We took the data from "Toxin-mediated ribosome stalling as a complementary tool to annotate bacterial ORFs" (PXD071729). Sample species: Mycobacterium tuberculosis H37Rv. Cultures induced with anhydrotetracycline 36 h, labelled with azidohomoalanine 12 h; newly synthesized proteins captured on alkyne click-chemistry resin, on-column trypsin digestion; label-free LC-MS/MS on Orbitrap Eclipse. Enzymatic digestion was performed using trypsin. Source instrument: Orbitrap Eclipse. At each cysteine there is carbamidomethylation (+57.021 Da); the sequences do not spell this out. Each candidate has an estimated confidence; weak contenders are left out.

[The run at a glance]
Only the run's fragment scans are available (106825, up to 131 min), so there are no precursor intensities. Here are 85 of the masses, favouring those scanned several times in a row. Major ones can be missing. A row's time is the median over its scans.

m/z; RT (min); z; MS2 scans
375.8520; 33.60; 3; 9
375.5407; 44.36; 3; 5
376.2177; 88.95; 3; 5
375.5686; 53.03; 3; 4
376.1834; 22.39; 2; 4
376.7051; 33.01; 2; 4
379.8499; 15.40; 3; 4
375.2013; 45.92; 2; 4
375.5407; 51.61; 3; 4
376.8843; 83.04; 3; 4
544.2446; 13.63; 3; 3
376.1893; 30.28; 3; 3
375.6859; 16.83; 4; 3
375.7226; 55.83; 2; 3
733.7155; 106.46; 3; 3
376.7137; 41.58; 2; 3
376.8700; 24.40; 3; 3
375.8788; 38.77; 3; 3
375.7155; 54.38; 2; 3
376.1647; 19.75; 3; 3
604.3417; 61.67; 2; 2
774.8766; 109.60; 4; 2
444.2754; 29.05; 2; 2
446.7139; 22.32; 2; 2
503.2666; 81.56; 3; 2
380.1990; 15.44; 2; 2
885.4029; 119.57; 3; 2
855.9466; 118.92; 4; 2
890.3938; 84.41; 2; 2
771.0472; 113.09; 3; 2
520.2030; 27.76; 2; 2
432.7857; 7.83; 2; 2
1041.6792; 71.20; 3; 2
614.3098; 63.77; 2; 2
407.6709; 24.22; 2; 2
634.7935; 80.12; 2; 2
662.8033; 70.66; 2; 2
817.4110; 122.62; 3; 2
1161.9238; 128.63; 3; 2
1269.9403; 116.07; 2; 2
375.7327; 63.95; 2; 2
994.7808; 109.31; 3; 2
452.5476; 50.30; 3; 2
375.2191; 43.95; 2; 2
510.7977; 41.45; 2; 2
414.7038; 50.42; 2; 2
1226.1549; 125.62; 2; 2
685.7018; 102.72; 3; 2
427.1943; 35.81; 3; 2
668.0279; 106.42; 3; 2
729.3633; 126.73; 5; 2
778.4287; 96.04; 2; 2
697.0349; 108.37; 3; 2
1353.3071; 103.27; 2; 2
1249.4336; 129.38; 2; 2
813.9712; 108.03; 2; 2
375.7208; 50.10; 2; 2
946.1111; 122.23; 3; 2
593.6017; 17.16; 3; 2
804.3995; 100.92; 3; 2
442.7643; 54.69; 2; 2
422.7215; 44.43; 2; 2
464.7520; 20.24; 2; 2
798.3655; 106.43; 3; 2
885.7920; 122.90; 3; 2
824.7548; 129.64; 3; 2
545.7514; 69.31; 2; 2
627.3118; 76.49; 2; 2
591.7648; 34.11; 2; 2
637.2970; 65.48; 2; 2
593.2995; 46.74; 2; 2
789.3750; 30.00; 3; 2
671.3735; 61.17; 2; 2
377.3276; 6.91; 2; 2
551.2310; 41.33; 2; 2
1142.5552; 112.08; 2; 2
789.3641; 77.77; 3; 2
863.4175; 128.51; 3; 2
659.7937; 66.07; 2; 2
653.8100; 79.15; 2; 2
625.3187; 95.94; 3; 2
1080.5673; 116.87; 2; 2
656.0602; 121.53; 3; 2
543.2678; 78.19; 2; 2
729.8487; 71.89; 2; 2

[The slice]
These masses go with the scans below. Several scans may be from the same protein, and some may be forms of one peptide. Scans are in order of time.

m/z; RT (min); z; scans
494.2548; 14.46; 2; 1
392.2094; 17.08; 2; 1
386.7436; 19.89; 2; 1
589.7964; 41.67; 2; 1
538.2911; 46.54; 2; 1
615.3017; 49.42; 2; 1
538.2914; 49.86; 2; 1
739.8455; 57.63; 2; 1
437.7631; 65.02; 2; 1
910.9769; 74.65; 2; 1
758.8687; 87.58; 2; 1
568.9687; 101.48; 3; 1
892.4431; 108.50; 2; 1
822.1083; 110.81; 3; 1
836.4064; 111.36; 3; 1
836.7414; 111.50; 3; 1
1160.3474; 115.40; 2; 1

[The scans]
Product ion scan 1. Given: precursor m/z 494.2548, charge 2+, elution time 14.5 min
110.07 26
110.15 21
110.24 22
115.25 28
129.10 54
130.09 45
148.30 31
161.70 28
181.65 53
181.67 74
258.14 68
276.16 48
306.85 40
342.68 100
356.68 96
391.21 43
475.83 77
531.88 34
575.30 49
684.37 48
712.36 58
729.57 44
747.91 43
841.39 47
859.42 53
Candidate: AYRPSHEK
Posterior probability: 95%
Peaks accounted for: 276.16 = y2 | 391.21 = b3 | 575.30 = b5 | 712.36 = b6 | 356.68 = b6++ | 841.39 = b7 | 129.10 = y1-H2O | 130.09 = y1-NH3 | 258.14 = y2-H2O | 684.37 = a6 | 110.07 = imm(H)

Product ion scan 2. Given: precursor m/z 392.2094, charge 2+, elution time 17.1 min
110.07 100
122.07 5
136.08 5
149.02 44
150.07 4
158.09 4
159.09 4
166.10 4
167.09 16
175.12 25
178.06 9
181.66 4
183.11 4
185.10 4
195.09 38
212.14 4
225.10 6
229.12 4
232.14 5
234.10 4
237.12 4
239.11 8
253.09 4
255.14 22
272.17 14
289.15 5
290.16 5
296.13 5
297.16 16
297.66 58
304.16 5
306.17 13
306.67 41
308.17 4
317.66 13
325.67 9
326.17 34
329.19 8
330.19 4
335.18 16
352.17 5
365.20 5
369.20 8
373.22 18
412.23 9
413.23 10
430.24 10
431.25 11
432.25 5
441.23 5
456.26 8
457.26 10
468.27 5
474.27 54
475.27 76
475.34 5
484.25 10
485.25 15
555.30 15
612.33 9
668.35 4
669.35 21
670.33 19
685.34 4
Candidate: IDSVHGR
Posterior probability: 99%
Peaks accounted for: 175.12 = y1 | 232.14 = y2 | 369.20 = y3 | 468.27 = y4 | 555.30 = y5 | 670.33 = y6 | 229.12 = b2 | 158.09 = y1-NH3 | 352.17 = y3-NH3 | 110.07 = imm(H)

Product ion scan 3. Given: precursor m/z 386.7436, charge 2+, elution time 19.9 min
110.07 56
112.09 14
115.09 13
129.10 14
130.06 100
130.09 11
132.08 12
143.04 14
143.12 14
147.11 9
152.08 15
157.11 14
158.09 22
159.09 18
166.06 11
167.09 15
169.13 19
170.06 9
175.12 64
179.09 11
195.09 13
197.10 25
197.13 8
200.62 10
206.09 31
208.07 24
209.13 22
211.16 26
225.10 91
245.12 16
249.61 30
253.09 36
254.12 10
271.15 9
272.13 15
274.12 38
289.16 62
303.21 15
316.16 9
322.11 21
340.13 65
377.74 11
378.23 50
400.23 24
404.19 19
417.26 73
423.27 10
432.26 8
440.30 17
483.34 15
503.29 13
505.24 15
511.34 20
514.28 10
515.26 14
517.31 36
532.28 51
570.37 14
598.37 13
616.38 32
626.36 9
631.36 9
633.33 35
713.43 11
Candidate: RVLAASR
Posterior probability: 98%
Peaks accounted for: 175.12 = y1 | 517.31 = y5 | 616.38 = y6 | 440.30 = b4 | 511.34 = b5 | 598.37 = b6 | 157.11 = y1-H2O | 158.09 = y1-NH3 | 245.12 = y2-NH3 | 316.16 = y3-NH3 | 423.27 = b4-NH3 | 483.34 = a5 | 570.37 = a6 | 377.74 = p-H2O++ | 378.23 = p-NH3++ | 112.09 = imm(R-NH3)

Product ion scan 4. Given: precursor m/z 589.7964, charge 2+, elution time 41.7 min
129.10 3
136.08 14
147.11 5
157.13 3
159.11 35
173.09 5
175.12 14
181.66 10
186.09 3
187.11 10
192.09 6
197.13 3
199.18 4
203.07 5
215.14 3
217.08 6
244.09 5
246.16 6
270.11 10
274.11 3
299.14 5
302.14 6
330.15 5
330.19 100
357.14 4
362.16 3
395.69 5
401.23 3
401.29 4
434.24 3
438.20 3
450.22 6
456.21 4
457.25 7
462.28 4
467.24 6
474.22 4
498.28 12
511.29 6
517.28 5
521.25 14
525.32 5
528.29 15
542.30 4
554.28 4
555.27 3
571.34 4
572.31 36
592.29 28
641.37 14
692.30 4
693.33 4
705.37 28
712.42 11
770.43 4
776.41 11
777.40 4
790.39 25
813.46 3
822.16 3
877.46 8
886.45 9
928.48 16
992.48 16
Candidate: SVDTALAAM[Oxidation]QR
Posterior probability: 99%
Peaks accounted for: 175.12 = y1 | 450.22 = y3 | 521.25 = y4 | 592.29 = y5 | 705.37 = y6 | 776.41 = y7 | 877.46 = y8 | 992.48 = y9 | 187.11 = b2 | 302.14 = b3 | 474.22 = b5 | 457.25 = y4-CH4SO | 528.29 = y5-CH4SO | 641.37 = y6-CH4SO | 813.46 = y8-CH4SO | 928.48 = y9-CH4SO | 456.21 = b5-H2O | 159.11 = a2

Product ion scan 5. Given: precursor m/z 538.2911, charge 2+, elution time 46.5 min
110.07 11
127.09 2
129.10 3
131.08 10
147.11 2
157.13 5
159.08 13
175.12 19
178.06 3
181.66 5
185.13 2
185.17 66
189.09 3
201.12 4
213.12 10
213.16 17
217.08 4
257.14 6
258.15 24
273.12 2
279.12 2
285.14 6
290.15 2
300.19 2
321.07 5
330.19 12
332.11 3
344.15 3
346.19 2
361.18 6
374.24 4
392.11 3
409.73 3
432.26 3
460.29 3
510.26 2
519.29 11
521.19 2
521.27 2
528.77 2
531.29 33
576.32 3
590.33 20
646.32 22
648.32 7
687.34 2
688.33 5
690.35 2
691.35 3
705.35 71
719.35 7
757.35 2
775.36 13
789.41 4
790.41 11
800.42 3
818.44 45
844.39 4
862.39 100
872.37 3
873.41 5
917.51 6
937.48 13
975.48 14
Candidate: unidentified
A peptide near this m/z would explain some peaks: VLSEDGLADR (2+), giving 175.12 = y1 | 213.16 = b2 | 290.15 = y2 | 300.19 = b3 | 361.18 = y3 | 531.29 = y5 | 646.32 = y6 | 775.36 = y7 | 862.39 = y8 | 975.48 = y9

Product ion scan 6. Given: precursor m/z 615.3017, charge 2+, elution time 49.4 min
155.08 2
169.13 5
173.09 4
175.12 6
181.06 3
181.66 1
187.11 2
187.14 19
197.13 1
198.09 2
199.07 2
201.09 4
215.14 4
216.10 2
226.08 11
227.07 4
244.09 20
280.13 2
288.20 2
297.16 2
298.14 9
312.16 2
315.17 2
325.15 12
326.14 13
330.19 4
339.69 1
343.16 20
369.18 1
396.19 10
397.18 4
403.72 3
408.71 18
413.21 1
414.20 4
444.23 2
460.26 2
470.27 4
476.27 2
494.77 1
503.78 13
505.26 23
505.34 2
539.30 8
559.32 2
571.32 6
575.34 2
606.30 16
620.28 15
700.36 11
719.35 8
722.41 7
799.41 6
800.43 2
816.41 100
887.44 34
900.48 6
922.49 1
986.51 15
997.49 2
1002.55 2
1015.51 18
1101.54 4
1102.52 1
Candidate: QDVAPVDGCIR
Posterior probability: 99%
Peaks accounted for: 175.12 = y1 | 288.20 = y2 | 505.26 = y4 | 620.28 = y5 | 719.35 = y6 | 816.41 = y7 | 408.71 = y7++ | 887.44 = y8 | 444.23 = y8++ | 986.51 = y9 | 1101.54 = y10 | 244.09 = b2 | 343.16 = b3 | 414.20 = b4 | 226.08 = b2-H2O | 227.07 = b2-NH3 | 325.15 = b3-H2O | 326.14 = b3-NH3 | 396.19 = b4-H2O | 397.18 = b4-NH3 | 216.10 = a2 | 315.17 = a3 | 606.30 = p-H2O++ | 169.13 = internal PV-CO | 197.13 = internal PV | 312.16 = internal PVD | 369.18 = internal PVDG
Looks chimeric with: TLDTVETPTPR (2+), giving 215.14 = b2 | 470.27 = y4 | 571.32 = y5 | 700.36 = y6 | 900.48 = y8 | 1015.51 = y9

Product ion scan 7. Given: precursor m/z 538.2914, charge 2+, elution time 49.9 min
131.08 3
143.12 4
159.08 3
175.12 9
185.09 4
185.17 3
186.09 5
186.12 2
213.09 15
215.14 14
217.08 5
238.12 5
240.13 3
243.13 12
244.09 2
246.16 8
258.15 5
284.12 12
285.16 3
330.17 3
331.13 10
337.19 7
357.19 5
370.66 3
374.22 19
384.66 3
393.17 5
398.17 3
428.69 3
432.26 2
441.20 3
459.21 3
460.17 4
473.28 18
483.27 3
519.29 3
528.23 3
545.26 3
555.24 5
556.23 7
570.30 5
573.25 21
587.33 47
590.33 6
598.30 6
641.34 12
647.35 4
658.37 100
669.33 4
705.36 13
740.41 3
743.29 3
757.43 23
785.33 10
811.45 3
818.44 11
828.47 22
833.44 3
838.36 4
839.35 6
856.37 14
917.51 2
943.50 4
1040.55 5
Candidate: ASVADVTKER
Posterior probability: 35%
Peaks accounted for: 175.12 = y1 | 432.26 = y3 | 818.44 = y7 | 917.51 = y8 | 159.08 = b2 | 258.15 = b3 | 240.13 = b3-H2O | 131.08 = a2
Looks chimeric with: IESENPDAVANVQAR (3+), giving 243.13 = b2 | 246.16 = y2 | 330.17 = b3 | 374.22 = y3 | 459.21 = b4 | 473.28 = y4 | 573.25 = b5 | 587.33 = y5 | 658.37 = y6 | 757.43 = y7 | 785.33 = b7 | 828.47 = y8 | 856.37 = b8 | 943.50 = y9 | 1040.55 = y10

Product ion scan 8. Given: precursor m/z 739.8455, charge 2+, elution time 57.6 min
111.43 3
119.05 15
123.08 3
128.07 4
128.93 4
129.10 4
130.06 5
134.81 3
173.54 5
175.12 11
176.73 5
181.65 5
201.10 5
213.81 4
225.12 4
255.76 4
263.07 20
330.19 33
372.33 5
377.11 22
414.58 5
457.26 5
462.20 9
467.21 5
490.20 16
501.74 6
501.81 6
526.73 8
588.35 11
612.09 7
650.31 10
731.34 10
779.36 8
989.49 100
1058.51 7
Candidate: M[Oxidation]DNLPIESAESTR
Posterior probability: 99%
Peaks accounted for: 175.12 = y1 | 650.31 = y6 | 779.36 = y7 | 989.49 = y9 | 263.07 = b2 | 377.11 = b3 | 490.20 = b4 | 462.20 = a4 | 731.34 = p-NH3++

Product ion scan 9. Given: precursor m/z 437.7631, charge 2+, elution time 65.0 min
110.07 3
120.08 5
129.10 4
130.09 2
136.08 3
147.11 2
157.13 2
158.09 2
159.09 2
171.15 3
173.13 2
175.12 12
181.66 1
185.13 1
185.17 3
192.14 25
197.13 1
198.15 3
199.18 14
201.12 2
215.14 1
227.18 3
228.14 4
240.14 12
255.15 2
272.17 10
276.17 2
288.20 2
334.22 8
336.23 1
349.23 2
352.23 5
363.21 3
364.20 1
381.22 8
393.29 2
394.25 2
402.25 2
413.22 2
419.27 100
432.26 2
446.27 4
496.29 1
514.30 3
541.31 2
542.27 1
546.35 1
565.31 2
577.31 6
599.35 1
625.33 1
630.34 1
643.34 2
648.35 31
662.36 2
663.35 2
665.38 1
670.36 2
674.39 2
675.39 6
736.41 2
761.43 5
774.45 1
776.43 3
Candidate: IIAMSIAR
Posterior probability: 99%
Peaks accounted for: 175.12 = y1 | 446.27 = y4 | 577.31 = y5 | 648.35 = y6 | 761.43 = y7 | 381.22 = y7++ | 227.18 = b2 | 158.09 = y1-NH3 | 630.34 = y6-H2O | 199.18 = a2
Looks chimeric with: KPPAFEELEPR (3+), giving 272.17 = y2 | 394.25 = b4 | 514.30 = y4 | 541.31 = b5 | 643.34 = y5 | 670.36 = b6

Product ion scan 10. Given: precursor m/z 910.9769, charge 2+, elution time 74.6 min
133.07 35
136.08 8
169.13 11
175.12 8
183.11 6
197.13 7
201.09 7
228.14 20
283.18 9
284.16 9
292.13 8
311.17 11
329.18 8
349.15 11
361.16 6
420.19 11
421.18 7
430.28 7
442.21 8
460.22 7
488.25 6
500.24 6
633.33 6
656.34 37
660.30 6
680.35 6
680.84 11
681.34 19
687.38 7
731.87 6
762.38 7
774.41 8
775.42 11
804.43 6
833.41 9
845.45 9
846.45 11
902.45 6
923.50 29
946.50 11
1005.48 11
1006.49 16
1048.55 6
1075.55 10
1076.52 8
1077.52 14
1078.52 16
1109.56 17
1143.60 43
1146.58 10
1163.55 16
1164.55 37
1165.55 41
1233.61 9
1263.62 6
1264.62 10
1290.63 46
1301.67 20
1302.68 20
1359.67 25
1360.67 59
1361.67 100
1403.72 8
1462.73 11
Candidate: IVDAAELGEPAVPPESAR
Posterior probability: 60%
Peaks accounted for: 175.12 = y1 | 656.34 = y6 | 923.50 = y9 | 1109.56 = y11 | 1048.55 = b11-H2O | 902.45 = p-NH3++
Looks chimeric with: AGVMTPVSACASGAEAIAR (2+), giving 228.14 = b3 | 460.22 = b5 | 687.38 = y7 | 774.41 = y8 | 845.45 = y9 | 1005.48 = y10 | 1076.52 = y11 | 1163.55 = y12 | 1359.67 = y14

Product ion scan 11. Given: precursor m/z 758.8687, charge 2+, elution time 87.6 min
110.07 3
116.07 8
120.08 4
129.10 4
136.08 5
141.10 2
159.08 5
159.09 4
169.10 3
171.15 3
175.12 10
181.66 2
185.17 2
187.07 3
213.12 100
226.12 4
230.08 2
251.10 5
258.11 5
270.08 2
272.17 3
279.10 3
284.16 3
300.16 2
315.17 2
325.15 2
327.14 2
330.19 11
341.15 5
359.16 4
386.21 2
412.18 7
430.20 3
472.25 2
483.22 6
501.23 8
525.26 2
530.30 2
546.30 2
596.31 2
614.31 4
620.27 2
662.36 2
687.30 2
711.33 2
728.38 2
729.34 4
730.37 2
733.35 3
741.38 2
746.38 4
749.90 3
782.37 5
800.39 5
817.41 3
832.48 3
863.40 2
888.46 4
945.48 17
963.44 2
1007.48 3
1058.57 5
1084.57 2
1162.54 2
Candidate: DAATAALDAYQAAAPP
Posterior probability: 99%
Peaks accounted for: 116.07 = y1 | 213.12 = y2 | 284.16 = y3 | 187.07 = b2 | 258.11 = b3 | 359.16 = b4 | 430.20 = b5 | 501.23 = b6 | 614.31 = b7 | 729.34 = b8 | 800.39 = b9 | 963.44 = b10 | 1162.54 = b12 | 341.15 = b4-H2O | 412.18 = b5-H2O | 483.22 = b6-H2O | 596.31 = b7-H2O | 711.33 = b8-H2O | 782.37 = b9-H2O | 159.08 = a2 | 141.10 = internal AP-CO | 169.10 = internal AP | 300.16 = internal ALD | 315.17 = internal AATA | 136.08 = imm(Y)

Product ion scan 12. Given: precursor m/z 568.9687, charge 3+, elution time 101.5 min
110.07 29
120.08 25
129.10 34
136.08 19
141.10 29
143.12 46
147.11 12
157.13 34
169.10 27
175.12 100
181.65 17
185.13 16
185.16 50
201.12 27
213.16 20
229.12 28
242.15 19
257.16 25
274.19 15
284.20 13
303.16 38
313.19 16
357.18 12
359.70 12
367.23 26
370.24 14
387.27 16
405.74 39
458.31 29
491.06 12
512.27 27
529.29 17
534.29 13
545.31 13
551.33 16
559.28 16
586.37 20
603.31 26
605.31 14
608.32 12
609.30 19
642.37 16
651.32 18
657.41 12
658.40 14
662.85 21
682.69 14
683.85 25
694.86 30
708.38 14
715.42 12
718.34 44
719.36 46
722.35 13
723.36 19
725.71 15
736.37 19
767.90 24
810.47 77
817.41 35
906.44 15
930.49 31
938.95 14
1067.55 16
Candidate: GIPALDAHLVDEVAER
Posterior probability: 99%
Peaks accounted for: 175.12 = y1 | 603.31 = y5 | 718.34 = y6 | 817.41 = y7 | 930.49 = y8 | 1067.55 = y9 | 534.29 = y9++ | 683.85 = y12++ | 719.36 = y13++ | 767.90 = y14++ | 512.27 = y14+++ | 143.12 = a2 | 605.31 = internal PALDAH | 110.07 = imm(H)

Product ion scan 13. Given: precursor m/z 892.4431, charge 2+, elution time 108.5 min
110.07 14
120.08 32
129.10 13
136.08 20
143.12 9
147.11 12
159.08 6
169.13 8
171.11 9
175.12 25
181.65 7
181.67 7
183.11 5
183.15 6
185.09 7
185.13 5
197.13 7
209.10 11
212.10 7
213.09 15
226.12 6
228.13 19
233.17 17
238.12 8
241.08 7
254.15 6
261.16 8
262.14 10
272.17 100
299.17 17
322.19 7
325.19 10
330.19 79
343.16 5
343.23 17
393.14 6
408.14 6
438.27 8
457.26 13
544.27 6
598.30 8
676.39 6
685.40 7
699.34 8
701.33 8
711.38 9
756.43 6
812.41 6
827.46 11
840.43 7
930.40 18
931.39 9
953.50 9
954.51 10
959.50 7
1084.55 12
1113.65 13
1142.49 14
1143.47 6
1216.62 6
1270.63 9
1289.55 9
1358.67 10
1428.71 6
Candidate: VAPSASWMLEYYPIR with an M+1 precursor
Posterior probability: 85%
Peaks accounted for: 175.12 = y1 | 711.38 = y5 | 840.43 = y6 | 953.50 = y7 | 1084.55 = y8 | 1270.63 = y9 | 1428.71 = y11 | 171.11 = b2 | 699.34 = b7 | 143.12 = a2 | 136.08 = imm(Y) | 954.51 = y7 M+1

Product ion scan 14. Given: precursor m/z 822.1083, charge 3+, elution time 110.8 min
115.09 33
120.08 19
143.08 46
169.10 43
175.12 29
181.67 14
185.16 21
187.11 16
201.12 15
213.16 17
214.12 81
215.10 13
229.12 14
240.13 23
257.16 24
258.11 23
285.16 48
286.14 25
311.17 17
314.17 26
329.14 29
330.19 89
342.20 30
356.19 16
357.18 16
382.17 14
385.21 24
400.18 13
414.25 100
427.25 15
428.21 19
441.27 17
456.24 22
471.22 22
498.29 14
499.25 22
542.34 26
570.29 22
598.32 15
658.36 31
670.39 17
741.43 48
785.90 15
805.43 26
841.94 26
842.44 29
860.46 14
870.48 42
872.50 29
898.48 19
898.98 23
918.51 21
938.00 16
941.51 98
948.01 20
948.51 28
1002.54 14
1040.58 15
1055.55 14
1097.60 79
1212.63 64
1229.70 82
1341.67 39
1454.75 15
Candidate: AAAAADVVILDLEDGVAEAQKPAAR
Posterior probability: 99%
Peaks accounted for: 175.12 = y1 | 414.25 = y4 | 542.34 = y5 | 670.39 = y6 | 741.43 = y7 | 870.48 = y8 | 941.51 = y9 | 1040.58 = y10 | 1097.60 = y11 | 1212.63 = y12 | 1341.67 = y13 | 1454.75 = y14 | 841.94 = y16++ | 898.48 = y17++ | 948.01 = y18++ | 143.08 = b2 | 214.12 = b3 | 285.16 = b4 | 356.19 = b5 | 570.29 = b7 | 115.09 = a2 | 257.16 = a4 | 169.10 = internal PA | 185.16 = internal VI-CO | 187.11 = internal DV-CO | 201.12 = internal LD-CO | 213.16 = internal VI | 215.10 = internal DV | 229.12 = internal LD | 240.13 = internal PAA | 258.11 = internal AAD | 286.14 = internal ADV | 314.17 = internal DVV | 329.14 = internal EAQ | 342.20 = internal ILD | 357.18 = internal AADV | 385.21 = internal ADVV | 400.18 = internal AEAQ | 441.27 = internal VILD | 842.44 = y16++ M+1 | 898.98 = y17++ M+1 | 948.51 = y18++ M+1
Looks chimeric with: DAQTPTLLFPFAAPR (2+), giving 658.36 = y6 | 805.43 = y7 | 918.51 = y8 | 1229.70 = y11

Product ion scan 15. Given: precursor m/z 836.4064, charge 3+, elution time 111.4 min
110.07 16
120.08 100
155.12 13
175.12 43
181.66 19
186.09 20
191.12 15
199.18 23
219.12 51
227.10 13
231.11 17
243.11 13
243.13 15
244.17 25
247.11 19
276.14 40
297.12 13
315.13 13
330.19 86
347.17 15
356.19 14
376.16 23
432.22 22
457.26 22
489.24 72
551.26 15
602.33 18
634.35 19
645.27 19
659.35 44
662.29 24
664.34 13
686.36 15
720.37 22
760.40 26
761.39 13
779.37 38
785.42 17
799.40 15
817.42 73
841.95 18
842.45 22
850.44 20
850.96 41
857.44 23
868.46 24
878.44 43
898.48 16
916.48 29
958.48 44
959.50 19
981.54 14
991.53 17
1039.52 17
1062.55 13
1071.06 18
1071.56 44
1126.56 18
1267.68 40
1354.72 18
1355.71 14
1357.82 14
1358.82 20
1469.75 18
Candidate: GAFAFEGQMVDSPVLTHAETMLR
Posterior probability: 99%
Peaks accounted for: 175.12 = y1 | 720.37 = y6 | 857.44 = y7 | 958.48 = y8 | 1071.56 = y9 | 1267.68 = y11 | 634.35 = y11++ | 1354.72 = y12 | 1469.75 = y13 | 276.14 = b3 | 347.17 = b4 | 662.29 = b7-H2O | 297.12 = internal EGQ-H2O | 315.13 = internal EGQ | 110.07 = imm(H) | 120.08 = imm(F)

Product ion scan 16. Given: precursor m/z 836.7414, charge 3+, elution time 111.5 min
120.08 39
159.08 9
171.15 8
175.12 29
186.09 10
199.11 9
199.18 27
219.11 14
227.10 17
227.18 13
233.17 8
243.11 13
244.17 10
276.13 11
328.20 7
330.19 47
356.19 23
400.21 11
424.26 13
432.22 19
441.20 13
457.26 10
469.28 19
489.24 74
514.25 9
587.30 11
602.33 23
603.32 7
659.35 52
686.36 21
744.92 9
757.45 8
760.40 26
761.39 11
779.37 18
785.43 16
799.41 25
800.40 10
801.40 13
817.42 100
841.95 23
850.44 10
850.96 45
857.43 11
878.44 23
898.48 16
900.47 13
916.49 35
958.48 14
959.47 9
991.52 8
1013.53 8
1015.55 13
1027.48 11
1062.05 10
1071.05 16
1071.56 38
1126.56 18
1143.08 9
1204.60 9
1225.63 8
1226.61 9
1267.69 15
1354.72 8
Candidate: GAFAFEGQMVDSPVLTHAETMLR with an M+1 precursor
Posterior probability: 90%
Peaks accounted for: 175.12 = y1 | 857.43 = y7 | 958.48 = y8 | 1071.56 = y9 | 1267.69 = y11 | 1354.72 = y12 | 850.44 = y15++ | 276.13 = b3 | 120.08 = imm(F)

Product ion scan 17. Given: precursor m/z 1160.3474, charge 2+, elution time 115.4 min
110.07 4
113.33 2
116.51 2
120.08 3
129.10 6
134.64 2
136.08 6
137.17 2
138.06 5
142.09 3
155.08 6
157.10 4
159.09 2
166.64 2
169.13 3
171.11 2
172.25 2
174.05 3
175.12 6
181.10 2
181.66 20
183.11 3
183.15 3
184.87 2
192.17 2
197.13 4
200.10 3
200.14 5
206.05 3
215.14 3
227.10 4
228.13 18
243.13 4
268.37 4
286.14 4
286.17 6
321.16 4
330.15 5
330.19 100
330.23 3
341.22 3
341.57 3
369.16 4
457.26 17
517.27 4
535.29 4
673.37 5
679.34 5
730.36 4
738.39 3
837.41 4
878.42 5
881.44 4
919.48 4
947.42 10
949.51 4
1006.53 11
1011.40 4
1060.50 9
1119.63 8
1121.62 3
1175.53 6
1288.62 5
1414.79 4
Candidate: none found

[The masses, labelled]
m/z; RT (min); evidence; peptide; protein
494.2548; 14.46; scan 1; AYRPSHEK; citE
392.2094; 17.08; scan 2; IDSVHGR; Probable conserved membrane protein (L0T243)
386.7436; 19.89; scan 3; RVLAASR; citE
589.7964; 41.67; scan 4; SVDTALAAM[Oxidation]QR; Probable conserved membrane protein (L0T243)
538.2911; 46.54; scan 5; unlabelled; -
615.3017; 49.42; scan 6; QDVAPVDGCIR; Probable conserved membrane protein (O06298)
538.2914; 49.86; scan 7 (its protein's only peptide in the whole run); ASVADVTKER (only a guess); Uncharacterized protein (A0A0T9WZ59), if the peptide is right (rests on one peptide)
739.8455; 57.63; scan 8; M[Oxidation]DNLPIESAESTR; Methyltransferase domain-containing protein (P71925)
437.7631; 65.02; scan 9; IIAMSIAR; Probable conserved membrane protein (L0T243)
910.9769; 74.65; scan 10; IVDAAELGEPAVPPESAR (uncertain); pafC, if the peptide is right
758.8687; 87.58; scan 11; DAATAALDAYQAAAPP; pafC
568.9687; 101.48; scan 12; GIPALDAHLVDEVAER; Probable conserved membrane protein (O06298)
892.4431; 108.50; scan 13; VAPSASWMLEYYPIR with an M+1 precursor; pafC
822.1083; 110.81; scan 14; AAAAADVVILDLEDGVAEAQKPAAR; citE
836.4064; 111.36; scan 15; GAFAFEGQMVDSPVLTHAETMLR; citE
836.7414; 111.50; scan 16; GAFAFEGQMVDSPVLTHAETMLR with an M+1 precursor; citE
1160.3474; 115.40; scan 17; unlabelled; -

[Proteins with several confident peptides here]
- Scans 1, 3, 14, 15 and 16: 4 peptides of Citrate lyase subunit beta-like protein (citE, P9WPE1). These scans cover residues 24-48, 220-227, 233-239 and 243-265 of its 273 residues.
- Scans 2, 4 and 9: 3 peptides of Probable conserved membrane protein (Rv0012, L0T243). These scans cover residues 84-101 and 173-180 of its 262 residues.
- Scans 6 and 12: 2 peptides of Probable conserved membrane protein (Rv0347, O06298). These scans cover residues 171-181 and 285-300 of its 328 residues.
- Scans 11 and 13: 2 peptides of Protein PafC (pafC, P9WIL9). These scans cover residues 240-254 and 301-316 of its 316 residues. Scan 10 may belong here too.